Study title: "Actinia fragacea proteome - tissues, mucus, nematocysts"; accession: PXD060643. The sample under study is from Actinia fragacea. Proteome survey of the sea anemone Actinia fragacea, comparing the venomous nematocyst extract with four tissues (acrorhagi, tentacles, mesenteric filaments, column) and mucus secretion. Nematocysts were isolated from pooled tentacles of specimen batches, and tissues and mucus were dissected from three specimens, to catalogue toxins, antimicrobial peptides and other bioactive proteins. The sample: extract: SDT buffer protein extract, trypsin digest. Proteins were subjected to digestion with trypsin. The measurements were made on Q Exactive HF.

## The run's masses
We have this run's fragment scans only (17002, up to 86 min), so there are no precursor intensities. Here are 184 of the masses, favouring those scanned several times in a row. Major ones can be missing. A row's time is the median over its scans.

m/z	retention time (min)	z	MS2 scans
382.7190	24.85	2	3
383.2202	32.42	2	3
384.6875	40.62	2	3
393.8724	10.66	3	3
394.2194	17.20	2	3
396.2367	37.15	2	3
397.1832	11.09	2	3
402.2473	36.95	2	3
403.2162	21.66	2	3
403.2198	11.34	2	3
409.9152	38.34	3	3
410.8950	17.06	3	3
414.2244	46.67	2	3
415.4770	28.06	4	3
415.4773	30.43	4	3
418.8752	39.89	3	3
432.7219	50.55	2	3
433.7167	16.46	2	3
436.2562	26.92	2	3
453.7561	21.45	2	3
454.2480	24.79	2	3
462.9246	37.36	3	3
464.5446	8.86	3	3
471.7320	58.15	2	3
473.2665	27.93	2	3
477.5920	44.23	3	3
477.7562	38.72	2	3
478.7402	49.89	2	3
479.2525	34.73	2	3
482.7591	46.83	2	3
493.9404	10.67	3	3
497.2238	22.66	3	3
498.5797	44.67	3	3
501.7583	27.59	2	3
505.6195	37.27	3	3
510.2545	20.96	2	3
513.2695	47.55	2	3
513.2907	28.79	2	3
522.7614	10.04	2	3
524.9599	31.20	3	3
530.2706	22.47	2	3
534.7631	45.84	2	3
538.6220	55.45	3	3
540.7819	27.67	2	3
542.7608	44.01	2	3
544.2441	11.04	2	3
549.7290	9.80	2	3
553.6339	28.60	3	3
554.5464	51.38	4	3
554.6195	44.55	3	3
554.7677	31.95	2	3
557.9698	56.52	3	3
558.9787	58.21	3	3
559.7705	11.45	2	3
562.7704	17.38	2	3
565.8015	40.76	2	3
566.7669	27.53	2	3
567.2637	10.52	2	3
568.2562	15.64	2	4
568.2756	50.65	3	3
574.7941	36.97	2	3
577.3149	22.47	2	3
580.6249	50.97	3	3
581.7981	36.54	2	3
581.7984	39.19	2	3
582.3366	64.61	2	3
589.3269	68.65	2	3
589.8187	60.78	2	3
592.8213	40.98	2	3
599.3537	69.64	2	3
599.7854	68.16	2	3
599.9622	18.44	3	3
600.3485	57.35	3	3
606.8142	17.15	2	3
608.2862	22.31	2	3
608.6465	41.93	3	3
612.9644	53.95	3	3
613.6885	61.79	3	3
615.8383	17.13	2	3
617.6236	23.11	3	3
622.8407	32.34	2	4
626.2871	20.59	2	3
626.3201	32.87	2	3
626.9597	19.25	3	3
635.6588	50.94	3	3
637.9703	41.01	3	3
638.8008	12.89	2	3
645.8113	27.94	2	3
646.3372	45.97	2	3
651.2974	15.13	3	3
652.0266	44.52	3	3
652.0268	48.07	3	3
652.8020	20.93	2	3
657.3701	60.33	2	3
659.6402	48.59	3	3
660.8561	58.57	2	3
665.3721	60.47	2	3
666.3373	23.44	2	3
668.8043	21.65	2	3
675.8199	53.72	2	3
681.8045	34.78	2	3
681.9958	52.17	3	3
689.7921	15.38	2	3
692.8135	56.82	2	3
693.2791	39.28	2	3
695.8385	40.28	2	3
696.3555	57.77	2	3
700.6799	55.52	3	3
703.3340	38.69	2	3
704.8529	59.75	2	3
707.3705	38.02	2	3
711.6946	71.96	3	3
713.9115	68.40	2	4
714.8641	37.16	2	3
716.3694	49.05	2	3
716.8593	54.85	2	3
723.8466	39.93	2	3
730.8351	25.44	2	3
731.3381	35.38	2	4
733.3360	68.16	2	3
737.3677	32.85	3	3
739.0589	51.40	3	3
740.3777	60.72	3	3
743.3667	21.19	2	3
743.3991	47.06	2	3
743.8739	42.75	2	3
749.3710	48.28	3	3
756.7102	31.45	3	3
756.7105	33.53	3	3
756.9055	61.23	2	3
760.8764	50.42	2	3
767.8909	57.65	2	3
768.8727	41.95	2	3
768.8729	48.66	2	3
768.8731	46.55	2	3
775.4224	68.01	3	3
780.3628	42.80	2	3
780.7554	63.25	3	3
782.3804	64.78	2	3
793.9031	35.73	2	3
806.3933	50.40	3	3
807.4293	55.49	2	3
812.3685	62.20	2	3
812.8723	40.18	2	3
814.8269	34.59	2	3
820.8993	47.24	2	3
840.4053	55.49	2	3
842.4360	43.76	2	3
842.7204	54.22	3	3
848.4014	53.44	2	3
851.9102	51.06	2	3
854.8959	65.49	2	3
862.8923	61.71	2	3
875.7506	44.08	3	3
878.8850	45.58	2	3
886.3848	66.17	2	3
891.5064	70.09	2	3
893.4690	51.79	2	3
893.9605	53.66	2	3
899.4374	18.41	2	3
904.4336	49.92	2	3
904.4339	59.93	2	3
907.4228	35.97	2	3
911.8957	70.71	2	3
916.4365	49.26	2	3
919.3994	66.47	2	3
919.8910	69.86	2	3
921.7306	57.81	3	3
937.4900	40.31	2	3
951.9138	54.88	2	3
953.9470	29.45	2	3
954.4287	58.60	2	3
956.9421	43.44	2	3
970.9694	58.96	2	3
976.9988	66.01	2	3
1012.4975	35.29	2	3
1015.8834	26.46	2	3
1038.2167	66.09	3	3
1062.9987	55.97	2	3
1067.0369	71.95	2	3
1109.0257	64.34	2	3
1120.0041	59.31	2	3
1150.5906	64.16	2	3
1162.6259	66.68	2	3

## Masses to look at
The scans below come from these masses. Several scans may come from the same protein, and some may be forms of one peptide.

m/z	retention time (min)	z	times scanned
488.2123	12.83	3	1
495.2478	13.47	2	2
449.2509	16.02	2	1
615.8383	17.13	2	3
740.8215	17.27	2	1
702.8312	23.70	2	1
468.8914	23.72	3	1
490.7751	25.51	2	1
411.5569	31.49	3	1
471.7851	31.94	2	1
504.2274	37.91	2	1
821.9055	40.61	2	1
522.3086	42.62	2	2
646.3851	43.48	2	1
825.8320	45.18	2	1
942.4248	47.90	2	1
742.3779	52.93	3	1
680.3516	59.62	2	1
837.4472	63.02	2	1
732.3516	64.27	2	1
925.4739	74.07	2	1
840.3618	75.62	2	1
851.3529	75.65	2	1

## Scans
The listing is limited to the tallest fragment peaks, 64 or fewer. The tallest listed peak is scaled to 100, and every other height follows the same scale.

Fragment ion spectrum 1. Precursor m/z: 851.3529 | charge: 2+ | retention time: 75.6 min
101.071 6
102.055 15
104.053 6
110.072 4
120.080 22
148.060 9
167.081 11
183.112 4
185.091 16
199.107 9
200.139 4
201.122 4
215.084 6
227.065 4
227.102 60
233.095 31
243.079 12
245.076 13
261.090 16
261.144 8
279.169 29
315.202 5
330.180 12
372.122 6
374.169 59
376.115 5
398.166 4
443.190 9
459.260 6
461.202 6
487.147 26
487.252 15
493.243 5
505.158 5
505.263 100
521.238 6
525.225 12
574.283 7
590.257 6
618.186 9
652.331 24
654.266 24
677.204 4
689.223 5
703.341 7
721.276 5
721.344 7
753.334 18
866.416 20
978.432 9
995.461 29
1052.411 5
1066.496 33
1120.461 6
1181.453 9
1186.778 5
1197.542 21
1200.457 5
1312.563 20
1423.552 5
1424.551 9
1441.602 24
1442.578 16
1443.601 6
Assigned peaks:
148.060,y1
261.144,y2
654.266,y5
753.334,y6
866.416,y7
995.461,y8
1066.496,y9
1197.542,y10
1312.563,y11
1441.602,y12
261.090,b2
505.158,b4
978.432,y8-NH3
243.079,b2-H2O
372.122,b3-H2O
487.147,b4-H2O
618.186,b5-H2O
689.223,b6-H2O
1181.453,b10-H2O
1423.552,b12-H2O
102.055,a1
233.095,a2
227.065,internal ED-H2O
245.076,internal ED
376.115,internal MED
101.071,imm Q
104.053,imm M
Likeliest peptide: EMEDMAELVEQNLE and a sodium ion in place of a proton (+21.982 Da), position not fixed by the fragments
Estimated confidence: fairly confident
Competing matches: nothing close
Source protein: Tropomyosin-2-like (LOC116295717, A0A6P8I3W1, Actinia tenebrosa)

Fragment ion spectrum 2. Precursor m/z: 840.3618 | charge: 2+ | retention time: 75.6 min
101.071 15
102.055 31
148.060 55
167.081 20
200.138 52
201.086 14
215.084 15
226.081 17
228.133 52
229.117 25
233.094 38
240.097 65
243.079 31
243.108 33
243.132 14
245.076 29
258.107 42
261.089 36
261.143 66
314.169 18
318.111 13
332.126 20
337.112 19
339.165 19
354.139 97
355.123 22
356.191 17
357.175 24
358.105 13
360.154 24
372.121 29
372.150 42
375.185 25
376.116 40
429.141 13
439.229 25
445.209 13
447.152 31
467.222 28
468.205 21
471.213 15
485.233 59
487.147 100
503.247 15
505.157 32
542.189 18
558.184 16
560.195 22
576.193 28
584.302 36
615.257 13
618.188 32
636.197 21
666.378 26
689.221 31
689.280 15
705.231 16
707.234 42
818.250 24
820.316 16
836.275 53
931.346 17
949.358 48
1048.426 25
Relative to scan 1, this peptide measures about 21.98 Da lighter. Shared peaks include scan 1's b2, b4, y1 and y2.
Assigned peaks:
148.060,y1
261.143,y2
375.185,y3
503.247,y4
261.089,b2
505.157,b4
636.197,b5
707.234,b6
836.275,b7
949.358,b8
1048.426,b9
243.132,y2-H2O
357.175,y3-H2O
485.233,y4-H2O
615.257,y5-NH3
243.079,b2-H2O
372.121,b3-H2O
487.147,b4-H2O
618.188,b5-H2O
689.221,b6-H2O
931.346,b8-H2O
102.055,a1
233.094,a2
200.138,internal NL-CO
201.086,internal AE
228.133,internal NL
229.117,internal VE
240.097,internal EQ-H2O
243.108,internal QN
245.076,internal ED
258.107,internal EQ
314.169,internal AEL
318.111,internal DMA
332.126,internal MAE
354.139,internal EQN-H2O
356.191,internal QNL
358.105,internal MED-H2O
372.150,internal EQN
376.116,internal MED
445.209,internal MAEL
447.152,internal EDMA
101.071,imm Q
Likeliest peptide: EMEDMAELVEQNLE
Estimated confidence: confident
Competing matches: nothing close
Source protein: Tropomyosin-2-like (LOC116295717, A0A6P8I3W1, Actinia tenebrosa)

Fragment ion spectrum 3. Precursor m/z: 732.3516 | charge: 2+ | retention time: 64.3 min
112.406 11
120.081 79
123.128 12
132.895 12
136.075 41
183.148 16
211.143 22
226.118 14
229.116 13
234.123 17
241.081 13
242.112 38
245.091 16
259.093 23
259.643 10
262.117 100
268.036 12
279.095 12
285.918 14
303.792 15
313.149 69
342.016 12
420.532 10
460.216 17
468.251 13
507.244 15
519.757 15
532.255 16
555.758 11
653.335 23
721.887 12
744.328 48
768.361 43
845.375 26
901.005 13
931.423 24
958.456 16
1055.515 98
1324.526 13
Assigned peaks:
532.255,y4
744.328,y6
845.375,y7
958.456,y8
1055.515,y9
262.117,b2
245.091,b2-NH3
234.123,a2
183.148,internal PL-CO
211.143,internal PL
120.081,imm F
Likeliest peptide: FNFPLTPDEMPR
Estimated confidence: confident
Competing matches: nothing close
Source protein: Uncharacterized protein LOC116287885 (LOC116287885, A0A6P8HCN5, Actinia tenebrosa)

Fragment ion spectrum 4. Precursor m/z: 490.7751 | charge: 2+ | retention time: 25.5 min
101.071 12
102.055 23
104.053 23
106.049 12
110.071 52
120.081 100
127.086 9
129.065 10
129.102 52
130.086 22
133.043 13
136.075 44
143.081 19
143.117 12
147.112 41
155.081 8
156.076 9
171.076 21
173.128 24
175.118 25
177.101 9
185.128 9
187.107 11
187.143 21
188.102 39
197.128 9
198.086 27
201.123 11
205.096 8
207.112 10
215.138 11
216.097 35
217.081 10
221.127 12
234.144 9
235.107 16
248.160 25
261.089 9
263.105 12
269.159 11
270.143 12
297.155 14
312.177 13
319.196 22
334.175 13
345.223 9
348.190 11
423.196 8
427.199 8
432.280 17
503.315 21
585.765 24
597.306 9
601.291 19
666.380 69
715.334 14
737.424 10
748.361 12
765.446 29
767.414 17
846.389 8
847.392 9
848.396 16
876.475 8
Assigned peaks:
147.112,y1
248.160,y2
319.196,y3
432.280,y4
503.315,y5
666.380,y6
765.446,y7
216.097,b2
129.102,y1-H2O
130.086,y1-NH3
198.086,b2-H2O
297.155,b3-H2O
188.102,a2
334.175,internal VYA
348.190,internal YAL
136.075,imm Y
Likeliest peptide: NTVYALATK
Estimated confidence: confident
Competing matches: nothing close
Source protein: Uricase (LOC116298613, A0A6P8I6M1, Actinia tenebrosa)

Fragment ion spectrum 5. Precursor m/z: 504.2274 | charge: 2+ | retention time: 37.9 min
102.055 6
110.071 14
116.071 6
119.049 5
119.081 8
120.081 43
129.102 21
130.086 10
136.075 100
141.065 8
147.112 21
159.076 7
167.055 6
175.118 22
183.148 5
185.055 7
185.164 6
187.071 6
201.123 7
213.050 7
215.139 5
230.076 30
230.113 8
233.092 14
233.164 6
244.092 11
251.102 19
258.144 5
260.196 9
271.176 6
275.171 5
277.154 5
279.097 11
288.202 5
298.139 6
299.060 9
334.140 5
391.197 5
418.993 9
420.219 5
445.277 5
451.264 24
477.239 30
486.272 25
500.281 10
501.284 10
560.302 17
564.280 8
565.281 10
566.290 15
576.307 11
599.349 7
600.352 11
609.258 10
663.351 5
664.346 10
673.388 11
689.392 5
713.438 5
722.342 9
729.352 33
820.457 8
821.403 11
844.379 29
Assigned peaks:
175.118,y1
288.202,y2
451.264,y3
566.290,y4
729.352,y5
844.379,y6
279.097,b2
271.176,y2-NH3
251.102,a2
136.075,imm Y
Likeliest peptide: YDYDYLR
Estimated confidence: confident
Competing matches: nothing close
Source protein: Uricase (LOC116298613, A0A6P8I6M1, Actinia tenebrosa)
Looks chimeric with: NEIHDIVLVGGSTR (3+), giving b2 244.092, y4 420.219, y5 477.239, y6 576.307, b5 609.258, y7 689.392, b6 722.342

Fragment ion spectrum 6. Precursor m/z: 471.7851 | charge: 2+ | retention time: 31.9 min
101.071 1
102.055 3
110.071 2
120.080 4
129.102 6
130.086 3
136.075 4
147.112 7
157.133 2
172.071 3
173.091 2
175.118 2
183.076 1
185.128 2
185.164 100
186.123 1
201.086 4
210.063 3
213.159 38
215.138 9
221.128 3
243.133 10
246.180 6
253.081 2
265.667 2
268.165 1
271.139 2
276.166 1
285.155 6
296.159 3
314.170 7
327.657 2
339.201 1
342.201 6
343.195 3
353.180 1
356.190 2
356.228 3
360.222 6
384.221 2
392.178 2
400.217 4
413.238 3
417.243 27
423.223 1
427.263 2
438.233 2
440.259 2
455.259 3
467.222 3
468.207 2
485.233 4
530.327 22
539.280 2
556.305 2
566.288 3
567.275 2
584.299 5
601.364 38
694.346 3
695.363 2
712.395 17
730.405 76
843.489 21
Assigned peaks:
147.112,y1
246.180,y2
360.222,y3
417.243,y4
530.327,y5
265.667,y5^2+
601.364,y6
730.405,y7
843.489,y8
213.159,b2
342.201,b3
413.238,b4
129.102,y1-H2O
130.086,y1-NH3
343.195,y3-NH3
400.217,y4-NH3
712.395,y7-H2O
185.164,a2
157.133,internal AL-CO
172.071,internal GN
173.091,internal EA-CO
183.076,internal EA-H2O
185.128,internal AL
201.086,internal EA
215.138,internal LE-CO
243.133,internal LE
271.139,internal GNV
285.155,internal LGN
296.159,internal LEA-H2O
314.170,internal LEA
356.190,internal ALGN
384.221,internal LGNV
102.055,imm E
Likeliest peptide: VLEALGNVK
Estimated confidence: confident
Competing matches: nothing close
Source protein: DELTA-actitoxin-Afr1a (B9W5G6, Actinia fragacea)

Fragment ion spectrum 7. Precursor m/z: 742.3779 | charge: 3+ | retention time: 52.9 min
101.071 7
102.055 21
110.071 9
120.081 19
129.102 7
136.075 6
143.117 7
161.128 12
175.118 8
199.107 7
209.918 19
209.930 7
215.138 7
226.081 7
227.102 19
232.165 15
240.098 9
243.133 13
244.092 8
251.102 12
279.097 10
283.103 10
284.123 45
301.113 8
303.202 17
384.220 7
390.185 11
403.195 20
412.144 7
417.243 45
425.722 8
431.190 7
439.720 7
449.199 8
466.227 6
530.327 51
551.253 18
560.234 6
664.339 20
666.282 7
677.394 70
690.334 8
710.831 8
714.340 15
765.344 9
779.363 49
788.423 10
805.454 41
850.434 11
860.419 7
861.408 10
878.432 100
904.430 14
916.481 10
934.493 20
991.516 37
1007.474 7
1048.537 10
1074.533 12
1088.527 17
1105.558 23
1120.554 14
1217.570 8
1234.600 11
Assigned peaks: none made
Likeliest peptide: unidentified

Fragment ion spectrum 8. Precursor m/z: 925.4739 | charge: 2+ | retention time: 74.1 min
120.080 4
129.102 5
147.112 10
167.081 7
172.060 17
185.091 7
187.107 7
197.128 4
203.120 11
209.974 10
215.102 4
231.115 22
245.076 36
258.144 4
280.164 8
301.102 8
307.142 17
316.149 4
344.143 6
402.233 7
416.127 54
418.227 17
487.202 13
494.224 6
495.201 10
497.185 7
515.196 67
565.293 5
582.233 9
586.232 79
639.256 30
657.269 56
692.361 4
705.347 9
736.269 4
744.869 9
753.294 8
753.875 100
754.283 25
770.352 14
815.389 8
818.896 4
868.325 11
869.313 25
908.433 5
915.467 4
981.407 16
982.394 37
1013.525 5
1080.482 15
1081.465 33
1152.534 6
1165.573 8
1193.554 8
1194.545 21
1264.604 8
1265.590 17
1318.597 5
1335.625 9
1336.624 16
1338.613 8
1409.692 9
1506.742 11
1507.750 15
Assigned peaks:
147.112,y1
494.224,y4
692.361,y6
908.433,y8
1165.573,y11
1409.692,y13
705.347,y13^2+
1506.742,y14
753.875,y14^2+
231.115,b2
129.102,y1-H2O
258.144,y2-H2O
744.869,y14-H2O^2+
203.120,a2
316.149,internal VTD
120.080,imm F
1507.750,y14 M+1
Likeliest peptide: VMIPPFGTVTDVVSMEK
Estimated confidence: confident
Competing matches: nothing close
Source protein: LOW QUALITY PROTEIN: transforming growth factor-beta-induced protein ig-h3-like (LOC116308386, A0A6P8JA81, Actinia tenebrosa)

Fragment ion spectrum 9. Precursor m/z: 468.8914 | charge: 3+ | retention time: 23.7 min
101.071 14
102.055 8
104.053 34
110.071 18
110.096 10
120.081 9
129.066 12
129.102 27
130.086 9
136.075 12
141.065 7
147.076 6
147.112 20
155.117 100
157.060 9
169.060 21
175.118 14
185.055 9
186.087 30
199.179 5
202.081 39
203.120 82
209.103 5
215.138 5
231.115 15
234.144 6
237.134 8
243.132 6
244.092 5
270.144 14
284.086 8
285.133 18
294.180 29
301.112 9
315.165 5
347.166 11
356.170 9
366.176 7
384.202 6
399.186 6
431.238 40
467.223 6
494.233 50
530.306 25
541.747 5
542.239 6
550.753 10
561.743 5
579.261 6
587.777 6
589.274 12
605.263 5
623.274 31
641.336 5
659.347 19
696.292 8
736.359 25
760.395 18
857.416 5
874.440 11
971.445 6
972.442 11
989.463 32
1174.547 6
Assigned peaks:
147.112,y1
294.180,y2
431.238,y3
530.306,y4
659.347,y5
760.395,y6
874.440,y7
989.463,y8
1174.547,y10
587.777,y10^2+
231.115,b2
129.102,y1-H2O
130.086,y1-NH3
641.336,y5-H2O
857.416,y7-NH3
971.445,y8-H2O
972.442,y8-NH3
550.753,y9-NH3^2+
579.261,y10-NH3^2+
203.120,a2
186.087,internal GQ
237.134,internal VH
244.092,internal QD
285.133,internal HF
301.112,internal GQD
366.176,internal EVH
384.202,internal VHF
467.223,internal TEVH
101.071,imm Q
102.055,imm E
104.053,imm M
110.071,imm H
120.081,imm F
Likeliest peptide: VMGQDNTEVHFK
Estimated confidence: confident
Competing matches: nothing close
Source protein: Small ubiquitin-related modifier (LOC116302933, A0A6P8IMG7, Actinia tenebrosa)

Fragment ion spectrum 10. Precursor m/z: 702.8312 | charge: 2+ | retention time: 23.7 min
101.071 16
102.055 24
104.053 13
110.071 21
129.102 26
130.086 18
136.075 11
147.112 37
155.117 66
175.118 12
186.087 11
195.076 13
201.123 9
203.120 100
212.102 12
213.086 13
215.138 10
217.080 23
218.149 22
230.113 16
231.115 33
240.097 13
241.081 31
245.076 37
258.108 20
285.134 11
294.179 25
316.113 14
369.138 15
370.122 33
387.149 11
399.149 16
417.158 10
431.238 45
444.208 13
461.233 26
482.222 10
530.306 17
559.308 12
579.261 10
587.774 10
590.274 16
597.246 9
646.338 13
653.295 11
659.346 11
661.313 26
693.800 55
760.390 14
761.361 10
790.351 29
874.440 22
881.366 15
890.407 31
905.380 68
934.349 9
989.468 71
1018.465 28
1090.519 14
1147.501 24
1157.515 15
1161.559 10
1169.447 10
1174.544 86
The same neutral mass as scan 9, in a different charge state and at about the same time. Recurring here: that scan's y3, y4, y5, y6, y7, y8, y10 and y10^2+.
Assigned peaks:
147.112,y1
294.179,y2
431.238,y3
530.306,y4
659.346,y5
760.390,y6
874.440,y7
989.468,y8
1174.544,y10
587.774,y10^2+
653.295,y11^2+
231.115,b2
129.102,y1-H2O
130.086,y1-NH3
1157.515,y10-NH3
579.261,y10-NH3^2+
203.120,a2
444.208,internal NTEV
101.071,imm Q
102.055,imm E
104.053,imm M
110.071,imm H
Likeliest peptide: VMGQDNTEVHFK
Estimated confidence: confident
Competing matches: nothing close
Source protein: Small ubiquitin-related modifier (LOC116302933, A0A6P8IMG7, Actinia tenebrosa)

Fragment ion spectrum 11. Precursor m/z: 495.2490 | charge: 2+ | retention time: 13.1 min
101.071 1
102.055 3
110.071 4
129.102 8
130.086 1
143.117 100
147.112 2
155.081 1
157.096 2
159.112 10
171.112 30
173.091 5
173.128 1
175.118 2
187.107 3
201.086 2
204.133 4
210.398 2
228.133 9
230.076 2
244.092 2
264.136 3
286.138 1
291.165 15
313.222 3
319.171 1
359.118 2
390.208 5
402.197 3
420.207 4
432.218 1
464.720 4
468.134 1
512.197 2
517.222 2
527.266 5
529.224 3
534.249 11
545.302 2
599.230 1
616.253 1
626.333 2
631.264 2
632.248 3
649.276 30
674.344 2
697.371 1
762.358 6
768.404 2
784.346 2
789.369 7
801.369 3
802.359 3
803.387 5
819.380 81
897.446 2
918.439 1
Assigned peaks:
147.112,y1
204.133,y2
291.165,y3
420.207,y4
534.249,y5
649.276,y6
762.358,y7
819.380,y8
171.112,b2
228.133,b3
129.102,y1-H2O
130.086,y1-NH3
187.107,y2-NH3
402.197,y4-H2O
517.222,y5-NH3
631.264,y6-H2O
632.248,y6-NH3
801.369,y8-H2O
802.359,y8-NH3
143.117,a2
157.096,internal VG
230.076,internal DN
244.092,internal NE
286.138,internal GID
359.118,internal DNE
102.055,imm E
Likeliest peptide: AVGIDNESGK
Estimated confidence: confident
Competing matches: nothing close
Source protein: DELTA-actitoxin-Afr1a (B9W5G6, Actinia fragacea)

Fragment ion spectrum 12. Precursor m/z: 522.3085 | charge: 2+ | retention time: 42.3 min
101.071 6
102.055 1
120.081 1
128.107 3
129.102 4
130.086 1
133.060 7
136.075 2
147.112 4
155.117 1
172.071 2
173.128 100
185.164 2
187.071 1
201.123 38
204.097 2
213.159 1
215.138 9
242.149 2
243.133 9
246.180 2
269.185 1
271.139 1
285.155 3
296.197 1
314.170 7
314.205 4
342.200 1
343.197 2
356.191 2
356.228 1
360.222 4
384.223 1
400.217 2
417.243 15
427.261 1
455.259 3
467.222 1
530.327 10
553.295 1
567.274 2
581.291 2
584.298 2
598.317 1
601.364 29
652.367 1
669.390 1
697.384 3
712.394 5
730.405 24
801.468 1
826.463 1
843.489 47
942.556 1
Compared with scan 6, this peptide measures about 101.05 Da heavier. Shared peaks include that scan's y1, y2, y3, y4, y5, y6, y7 and y8. Moved by the same mass: scan 6's b2 to 314.205 (b3 here).
Assigned peaks:
147.112,y1
246.180,y2
360.222,y3
417.243,y4
530.327,y5
601.364,y6
730.405,y7
843.489,y8
942.556,y9
201.123,b2
314.205,b3
129.102,y1-H2O
130.086,y1-NH3
343.197,y3-NH3
400.217,y4-NH3
712.394,y7-H2O
826.463,y8-NH3
296.197,b3-H2O
173.128,a2
172.071,internal GN
185.164,internal VL-CO
213.159,internal VL
215.138,internal LE-CO
242.149,internal ALG
243.133,internal LE
271.139,internal GNV
285.155,internal LGN
314.170,internal LEA
342.200,internal VLE
356.191,internal ALGN
384.223,internal LGNV
102.055,imm E
Likeliest peptide: TVLEALGNVK
Estimated confidence: confident
Competing matches: nothing close
Source protein: DELTA-actitoxin-Afr1a (B9W5G6, Actinia fragacea)

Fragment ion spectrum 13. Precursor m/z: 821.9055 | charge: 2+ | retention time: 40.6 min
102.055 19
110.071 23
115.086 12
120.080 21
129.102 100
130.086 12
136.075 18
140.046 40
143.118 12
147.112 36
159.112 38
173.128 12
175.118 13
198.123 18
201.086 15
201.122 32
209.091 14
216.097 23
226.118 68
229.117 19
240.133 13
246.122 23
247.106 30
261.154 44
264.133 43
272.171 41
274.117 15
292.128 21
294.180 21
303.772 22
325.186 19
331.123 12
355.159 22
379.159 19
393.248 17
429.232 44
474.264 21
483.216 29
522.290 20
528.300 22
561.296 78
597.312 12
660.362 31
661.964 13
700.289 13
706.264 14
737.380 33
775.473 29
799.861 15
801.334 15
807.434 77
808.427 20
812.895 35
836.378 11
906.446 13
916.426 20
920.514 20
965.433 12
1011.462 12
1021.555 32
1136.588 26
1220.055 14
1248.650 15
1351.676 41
Assigned peaks:
147.112,y1
261.154,y2
474.264,y4
561.296,y5
660.362,y6
807.434,y7
920.514,y8
1021.555,y9
1136.588,y10
1351.676,y12
292.128,b2
379.159,b3
836.378,b7
129.102,y1-H2O
130.086,y1-NH3
274.117,b2-H2O
706.264,b6-NH3
965.433,b8-H2O
264.133,a2
812.895,parent-H2O^2+
331.123,internal SQD
120.080,imm F
136.075,imm Y
Likeliest peptide: QYSQDTIFVSNVNK
Estimated confidence: confident
Competing matches: nothing close
Source protein: RNA-binding protein FUS-like isoform X1 (LOC116288841, A0A6P8H599, Actinia tenebrosa)

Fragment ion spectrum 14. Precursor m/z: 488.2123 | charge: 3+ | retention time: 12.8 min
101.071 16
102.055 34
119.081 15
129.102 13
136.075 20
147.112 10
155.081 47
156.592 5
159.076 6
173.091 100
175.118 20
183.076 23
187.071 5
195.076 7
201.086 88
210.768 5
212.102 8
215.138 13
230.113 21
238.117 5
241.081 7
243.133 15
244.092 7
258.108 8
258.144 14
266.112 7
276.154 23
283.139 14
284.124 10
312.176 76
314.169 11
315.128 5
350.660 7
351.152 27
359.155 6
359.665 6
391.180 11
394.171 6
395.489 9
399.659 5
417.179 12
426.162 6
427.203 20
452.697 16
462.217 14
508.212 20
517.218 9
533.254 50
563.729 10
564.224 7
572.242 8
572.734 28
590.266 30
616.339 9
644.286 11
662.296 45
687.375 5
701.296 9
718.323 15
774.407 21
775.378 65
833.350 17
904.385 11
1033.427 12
Assigned peaks:
175.118,y1
312.176,y2
156.592,y2^2+
427.203,y3
590.266,y4
718.323,y5
359.665,y5^2+
833.350,y6
417.179,y6^2+
904.385,y7
452.697,y7^2+
1033.427,y8
517.218,y8^2+
201.086,b2
701.296,y5-NH3
350.660,y5-H2O^2+
351.152,y5-NH3^2+
508.212,y8-H2O^2+
572.242,y9-H2O^2+
572.734,y9-NH3^2+
183.076,b2-H2O
284.124,b3-H2O
102.055,a1
173.091,a2
159.076,internal AD-CO
187.071,internal AD
212.102,internal TQ-H2O
230.113,internal TQ
244.092,internal DQ
258.108,internal QE
315.128,internal ADQ
101.071,imm Q
136.075,imm Y
Likeliest peptide: EATQEADQYDHR
Estimated confidence: confident
Competing matches: nothing close
Source protein: Tropomyosin-2-like (LOC116295717, A0A6P8I3W1, Actinia tenebrosa)
Looks chimeric with: AESAAQEIR (2+), giving b4 359.155, y5 616.339, y6 687.375, y7 774.407

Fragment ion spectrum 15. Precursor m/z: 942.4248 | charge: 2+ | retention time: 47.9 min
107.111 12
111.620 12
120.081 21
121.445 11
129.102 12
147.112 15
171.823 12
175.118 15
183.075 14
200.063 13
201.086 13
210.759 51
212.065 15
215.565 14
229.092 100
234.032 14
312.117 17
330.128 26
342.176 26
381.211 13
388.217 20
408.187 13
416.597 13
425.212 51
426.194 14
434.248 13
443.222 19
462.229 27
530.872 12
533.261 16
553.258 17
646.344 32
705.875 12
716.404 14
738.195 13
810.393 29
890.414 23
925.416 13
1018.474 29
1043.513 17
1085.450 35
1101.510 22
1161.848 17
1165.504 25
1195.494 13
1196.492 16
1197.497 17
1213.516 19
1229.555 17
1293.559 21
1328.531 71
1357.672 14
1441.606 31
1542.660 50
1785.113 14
Assigned peaks:
147.112,y1
381.211,y3
553.258,y5
810.393,y8
925.416,y9
1085.450,y10
1213.516,y11
1328.531,y12
1441.606,y13
1542.660,y14
229.092,b2
342.176,b3
443.222,b4
129.102,y1-H2O
1195.494,y11-H2O
1196.492,y11-NH3
212.065,b2-NH3
425.212,b4-H2O
426.194,b4-NH3
120.081,imm F
1197.497,y11-NH3 M+1
Likeliest peptide: NNLTLDQC(cam)DSGLGDSFK
Estimated confidence: confident
Competing matches: nothing close
Source protein: B-cell lymphoma 3 protein-like (LOC116294335, A0A6P8HYP4, Actinia tenebrosa)

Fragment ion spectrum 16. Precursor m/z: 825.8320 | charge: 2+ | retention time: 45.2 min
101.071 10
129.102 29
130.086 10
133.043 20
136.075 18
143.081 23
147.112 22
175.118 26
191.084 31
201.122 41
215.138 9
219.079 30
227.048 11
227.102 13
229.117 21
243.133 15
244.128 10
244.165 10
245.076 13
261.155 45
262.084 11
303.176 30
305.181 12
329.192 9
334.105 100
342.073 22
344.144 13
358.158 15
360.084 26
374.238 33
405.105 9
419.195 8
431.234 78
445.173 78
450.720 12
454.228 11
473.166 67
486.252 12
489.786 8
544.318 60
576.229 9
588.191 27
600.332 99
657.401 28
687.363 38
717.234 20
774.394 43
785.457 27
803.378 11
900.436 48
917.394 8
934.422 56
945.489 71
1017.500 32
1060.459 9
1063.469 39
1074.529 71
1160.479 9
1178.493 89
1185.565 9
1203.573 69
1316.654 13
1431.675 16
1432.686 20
Assigned peaks:
147.112,y1
261.155,y2
374.238,y3
600.332,y5
687.363,y6
774.394,y7
934.422,y8
1063.469,y9
1178.493,y10
360.084,b3
473.166,b4
588.191,b5
717.234,b6
129.102,y1-H2O
130.086,y1-NH3
244.128,y2-NH3
486.252,y4-NH3
917.394,y8-NH3
1160.479,y10-H2O
227.048,b2-H2O
342.073,b3-H2O
445.173,a4
344.144,internal DID
358.158,internal IDE
405.105,internal DEC(cam)
454.228,internal PELN
133.043,imm C(cam)
Likeliest peptide: C(pyrocam)TDIDEC(cam)SSPELNK
Estimated confidence: leaning
Competing matches: nothing close
Source protein: Uncharacterized protein LOC116295652 (LOC116295652, A0A6P8I3K2, Actinia tenebrosa), if the peptide is right

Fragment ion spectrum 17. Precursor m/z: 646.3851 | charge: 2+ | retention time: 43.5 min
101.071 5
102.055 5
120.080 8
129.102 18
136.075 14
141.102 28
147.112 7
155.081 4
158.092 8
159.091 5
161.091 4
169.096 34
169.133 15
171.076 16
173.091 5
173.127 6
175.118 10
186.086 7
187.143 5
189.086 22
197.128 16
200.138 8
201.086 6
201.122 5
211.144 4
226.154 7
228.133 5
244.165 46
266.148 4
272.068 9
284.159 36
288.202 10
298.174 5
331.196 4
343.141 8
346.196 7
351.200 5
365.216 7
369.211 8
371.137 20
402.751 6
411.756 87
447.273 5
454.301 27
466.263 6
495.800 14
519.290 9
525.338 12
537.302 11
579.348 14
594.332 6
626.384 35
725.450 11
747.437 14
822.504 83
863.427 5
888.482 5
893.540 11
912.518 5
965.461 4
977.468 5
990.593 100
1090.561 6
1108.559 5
Assigned peaks: none made
Likeliest peptide: unknown

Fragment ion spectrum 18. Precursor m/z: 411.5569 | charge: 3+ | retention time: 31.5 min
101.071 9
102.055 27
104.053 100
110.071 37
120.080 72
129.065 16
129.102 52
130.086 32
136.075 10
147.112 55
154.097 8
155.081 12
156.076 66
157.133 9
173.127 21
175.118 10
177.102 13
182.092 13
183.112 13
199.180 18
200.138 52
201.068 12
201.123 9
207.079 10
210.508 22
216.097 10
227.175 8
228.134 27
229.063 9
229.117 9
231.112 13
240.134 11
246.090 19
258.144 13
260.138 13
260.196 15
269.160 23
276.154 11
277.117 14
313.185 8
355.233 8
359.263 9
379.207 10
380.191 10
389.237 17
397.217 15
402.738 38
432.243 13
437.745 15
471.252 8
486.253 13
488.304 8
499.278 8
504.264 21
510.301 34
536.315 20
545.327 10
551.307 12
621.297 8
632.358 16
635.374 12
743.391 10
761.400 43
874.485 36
Assigned peaks:
147.112,y1
276.154,y2
389.237,y3
504.264,y4
632.358,y5
761.400,y6
874.485,y7
437.745,y7^2+
551.307,y9^2+
246.090,b2
129.102,y1-H2O
130.086,y1-NH3
258.144,y2-H2O
486.253,y4-H2O
743.391,y6-H2O
229.063,b2-NH3
102.055,imm E
104.053,imm M
Likeliest peptide: MNLIEKDLEK
Estimated confidence: confident
Competing matches: nothing close
Source protein: Tropomyosin-2-like (LOC116295717, A0A6P8I3W1, Actinia tenebrosa)

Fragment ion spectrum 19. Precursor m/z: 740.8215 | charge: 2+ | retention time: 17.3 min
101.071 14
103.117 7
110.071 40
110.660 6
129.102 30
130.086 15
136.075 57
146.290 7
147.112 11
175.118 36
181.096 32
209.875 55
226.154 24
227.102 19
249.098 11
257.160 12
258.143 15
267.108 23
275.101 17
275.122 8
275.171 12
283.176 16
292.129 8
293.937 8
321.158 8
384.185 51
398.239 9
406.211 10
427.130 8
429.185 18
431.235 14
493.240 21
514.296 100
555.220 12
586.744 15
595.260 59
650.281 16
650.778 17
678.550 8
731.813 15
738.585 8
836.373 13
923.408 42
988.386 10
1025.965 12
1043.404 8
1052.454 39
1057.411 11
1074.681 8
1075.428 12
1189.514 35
Assigned peaks:
147.112,y1
275.171,y2
406.211,y3
493.240,y4
836.373,y7
923.408,y8
1052.454,y9
1189.514,y10
595.260,y10^2+
292.129,b2
429.185,b3
1075.428,b9
129.102,y1-H2O
130.086,y1-NH3
257.160,y2-H2O
258.143,y2-NH3
586.744,y10-NH3^2+
650.281,y11-H2O^2+
650.778,y11-NH3^2+
275.101,b2-NH3
1057.411,b9-H2O
731.813,parent-H2O^2+
249.098,internal HE-H2O
267.108,internal HE
101.071,imm Q
110.071,imm H
136.075,imm Y
Likeliest peptide: YQHESDLDSMQK
Estimated confidence: confident
Competing matches: nothing close
Source protein: Tropomyosin-2-like (LOC116295717, A0A6P8I3W1, Actinia tenebrosa)

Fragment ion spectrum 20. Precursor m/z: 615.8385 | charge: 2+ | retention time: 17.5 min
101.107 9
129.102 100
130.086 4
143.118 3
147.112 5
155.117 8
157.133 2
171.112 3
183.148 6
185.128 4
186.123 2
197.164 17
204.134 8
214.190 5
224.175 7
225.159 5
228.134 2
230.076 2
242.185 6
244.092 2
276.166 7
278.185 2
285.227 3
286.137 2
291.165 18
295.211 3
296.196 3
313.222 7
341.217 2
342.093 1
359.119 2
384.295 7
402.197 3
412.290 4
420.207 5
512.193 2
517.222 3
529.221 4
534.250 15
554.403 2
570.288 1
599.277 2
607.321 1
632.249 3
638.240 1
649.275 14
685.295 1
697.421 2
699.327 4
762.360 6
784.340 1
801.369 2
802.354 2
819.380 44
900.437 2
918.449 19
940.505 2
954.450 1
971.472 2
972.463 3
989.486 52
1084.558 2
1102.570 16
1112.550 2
Against scan 11, the neutral mass is about 241.18 Da heavier. The peaks in common include that scan's y1, y2, y3, y4, y5, y6, y7 and y8. Shifted by that mass: that scan's b2 to 412.290 (b4 here).
Assigned peaks:
147.112,y1
204.134,y2
291.165,y3
420.207,y4
534.250,y5
649.275,y6
762.360,y7
819.380,y8
918.449,y9
989.486,y10
1102.570,y11
242.185,b2
313.222,b3
412.290,b4
697.421,b7
940.505,b9
1084.558,b11
129.102,y1-H2O
130.086,y1-NH3
186.123,y2-H2O
402.197,y4-H2O
517.222,y5-NH3
632.249,y6-NH3
801.369,y8-H2O
802.354,y8-NH3
900.437,y9-H2O
971.472,y10-H2O
972.463,y10-NH3
224.175,b2-H2O
225.159,b2-NH3
295.211,b3-H2O
296.196,b3-NH3
101.107,a1
214.190,a2
285.227,a3
384.295,a4
607.321,parent-NH3^2+
143.118,internal AV-CO
157.133,internal IA-CO
171.112,internal AV
185.128,internal IA
228.134,internal AVG
230.076,internal DN
244.092,internal NE
286.137,internal GID
341.217,internal IAVG
359.119,internal DNE
Likeliest peptide: KIAVGIDNESGK
Estimated confidence: confident
Competing matches: nothing close
Source protein: DELTA-actitoxin-Afr1a (B9W5G6, Actinia fragacea)

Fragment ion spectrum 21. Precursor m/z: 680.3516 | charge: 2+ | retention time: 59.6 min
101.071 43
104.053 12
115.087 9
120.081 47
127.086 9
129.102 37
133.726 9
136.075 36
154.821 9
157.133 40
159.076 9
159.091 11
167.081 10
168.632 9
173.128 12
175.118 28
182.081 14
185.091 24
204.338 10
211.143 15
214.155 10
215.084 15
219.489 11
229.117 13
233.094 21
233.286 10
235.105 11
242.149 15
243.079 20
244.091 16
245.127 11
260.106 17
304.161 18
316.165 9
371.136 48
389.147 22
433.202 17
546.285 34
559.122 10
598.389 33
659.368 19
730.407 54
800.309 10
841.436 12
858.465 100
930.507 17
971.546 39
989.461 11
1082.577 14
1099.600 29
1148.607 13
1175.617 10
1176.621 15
Assigned peaks:
175.118,y1
304.161,y2
433.202,y3
546.285,y4
659.368,y5
730.407,y6
858.465,y7
971.546,y8
1099.600,y9
389.147,b3
841.436,y7-NH3
1082.577,y9-NH3
243.079,b2-H2O
371.136,b3-H2O
233.094,a2
214.155,internal QI-CO
242.149,internal QI
260.106,internal MQ
101.071,imm Q
104.053,imm M
Likeliest peptide: EMQIQALLEER
Estimated confidence: confident
Competing matches: nothing close
Source protein: CAP-Gly domain-containing linker protein 1-like (LOC116296118, A0A6P8I5A1, Actinia tenebrosa)

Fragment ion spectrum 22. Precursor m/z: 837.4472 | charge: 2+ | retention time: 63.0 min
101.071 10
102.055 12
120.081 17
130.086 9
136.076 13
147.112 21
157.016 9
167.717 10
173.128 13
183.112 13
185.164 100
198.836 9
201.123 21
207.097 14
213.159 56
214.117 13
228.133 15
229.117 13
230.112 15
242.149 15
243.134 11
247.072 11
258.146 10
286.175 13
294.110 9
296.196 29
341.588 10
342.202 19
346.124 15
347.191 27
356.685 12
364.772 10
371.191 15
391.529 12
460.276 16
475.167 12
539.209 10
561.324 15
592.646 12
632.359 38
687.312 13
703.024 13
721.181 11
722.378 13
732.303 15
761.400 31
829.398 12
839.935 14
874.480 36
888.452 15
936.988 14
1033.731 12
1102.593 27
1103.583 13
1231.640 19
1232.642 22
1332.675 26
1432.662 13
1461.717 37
Assigned peaks:
147.112,y1
347.191,y3
460.276,y4
561.324,y5
632.359,y6
761.400,y7
874.480,y8
1102.593,y10
1231.640,y11
1332.675,y12
1461.717,y13
213.159,b2
342.202,b3
687.312,b6
130.086,y1-NH3
258.146,y2-H2O
185.164,a2
201.123,internal VE-CO
229.117,internal VE
243.134,internal LE
286.175,internal ATI
346.124,internal TED
475.167,internal ETED
102.055,imm E
1232.642,y11 M+1
Likeliest peptide: LVETEDLLEATIAEK
Estimated confidence: confident
Competing matches: nothing close
Source protein: CAP-Gly domain-containing linker protein 1-like (LOC116296118, A0A6P8I5A1, Actinia tenebrosa)

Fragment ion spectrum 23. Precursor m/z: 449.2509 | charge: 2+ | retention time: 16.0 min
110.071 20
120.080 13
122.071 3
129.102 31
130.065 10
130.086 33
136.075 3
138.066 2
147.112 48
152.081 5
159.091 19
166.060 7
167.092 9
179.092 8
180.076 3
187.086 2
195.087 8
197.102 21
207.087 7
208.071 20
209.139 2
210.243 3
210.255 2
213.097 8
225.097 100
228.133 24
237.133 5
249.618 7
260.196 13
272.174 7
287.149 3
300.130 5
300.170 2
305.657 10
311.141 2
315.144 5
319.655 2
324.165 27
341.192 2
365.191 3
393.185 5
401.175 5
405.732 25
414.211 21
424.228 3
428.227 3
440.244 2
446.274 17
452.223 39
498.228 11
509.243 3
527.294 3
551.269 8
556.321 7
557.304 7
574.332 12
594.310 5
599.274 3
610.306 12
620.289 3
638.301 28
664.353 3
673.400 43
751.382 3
Assigned peaks: none made
Likeliest peptide: not identified

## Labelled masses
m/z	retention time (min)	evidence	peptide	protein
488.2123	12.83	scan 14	EATQEADQYDHR	Tropomyosin-2-like (A0A6P8I3W1)
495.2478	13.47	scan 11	AVGIDNESGK	DELTA-actitoxin-Afr1a (B9W5G6)
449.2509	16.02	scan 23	unassigned	-
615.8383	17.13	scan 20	KIAVGIDNESGK	DELTA-actitoxin-Afr1a (B9W5G6)
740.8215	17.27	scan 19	YQHESDLDSMQK	Tropomyosin-2-like (A0A6P8I3W1)
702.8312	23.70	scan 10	VMGQDNTEVHFK	Small ubiquitin-related modifier (A0A6P8IMG7)
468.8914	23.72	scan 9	VMGQDNTEVHFK	Small ubiquitin-related modifier (A0A6P8IMG7)
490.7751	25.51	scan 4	NTVYALATK	Uricase (A0A6P8I6M1)
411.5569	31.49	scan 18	MNLIEKDLEK	Tropomyosin-2-like (A0A6P8I3W1)
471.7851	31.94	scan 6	VLEALGNVK	DELTA-actitoxin-Afr1a (B9W5G6)
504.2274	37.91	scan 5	YDYDYLR	Uricase (A0A6P8I6M1)
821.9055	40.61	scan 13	QYSQDTIFVSNVNK	RNA-binding protein FUS-like isoform X1 (A0A6P8H599)
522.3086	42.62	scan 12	TVLEALGNVK	DELTA-actitoxin-Afr1a (B9W5G6)
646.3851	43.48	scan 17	unassigned	-
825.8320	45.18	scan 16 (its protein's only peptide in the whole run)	C(pyrocam)TDIDEC(cam)SSPELNK (uncertain)	Uncharacterized protein LOC116295652 (A0A6P8I3K2), if the peptide is right (rests on one peptide)
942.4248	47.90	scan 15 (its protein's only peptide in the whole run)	NNLTLDQC(cam)DSGLGDSFK	B-cell lymphoma 3 protein-like (A0A6P8HYP4) (rests on one peptide)
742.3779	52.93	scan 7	unassigned	-
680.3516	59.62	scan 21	EMQIQALLEER	CAP-Gly domain-containing linker protein 1-like (A0A6P8I5A1)
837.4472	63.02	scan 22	LVETEDLLEATIAEK	CAP-Gly domain-containing linker protein 1-like (A0A6P8I5A1)
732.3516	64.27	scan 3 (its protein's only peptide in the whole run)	FNFPLTPDEMPR	Uncharacterized protein LOC116287885 (A0A6P8HCN5) (rests on one peptide)
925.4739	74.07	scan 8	VMIPPFGTVTDVVSMEK	LOW QUALITY PROTEIN: transforming growth factor-beta-induced protein ig-h3-like (A0A6P8JA81)
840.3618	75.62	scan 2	EMEDMAELVEQNLE	Tropomyosin-2-like (A0A6P8I3W1)
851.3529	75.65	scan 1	EMEDMAELVEQNLE plus a sodium ion in place of a proton (+21.982 Da), site not determined	Tropomyosin-2-like (A0A6P8I3W1)

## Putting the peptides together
- Scans 1, 2, 14, 18 and 19: 4 peptides of Tropomyosin-2-like (LOC116295717, A0A6P8I3W1, Actinia tenebrosa). These scans cover residues 45-56, 58-67, 116-127 and 239-252 of its 252 residues.
- Scans 4 and 5: 2 peptides of Uricase (LOC116298613, A0A6P8I6M1, Actinia tenebrosa). These scans cover residues 67-75 and 191-197 of its 298 residues.
- Scans 6, 11, 12 and 20: 4 peptides of DELTA-actitoxin-Afr1a (B9W5G6, Actinia fragacea). These scans cover residues 21-30 and 32-43 of its 179 residues.
- Scans 21 and 22: 2 peptides of CAP-Gly domain-containing linker protein 1-like (LOC116296118, A0A6P8I5A1, Actinia tenebrosa). These scans cover residues 415-425 and 1294-1308 of its 1427 residues.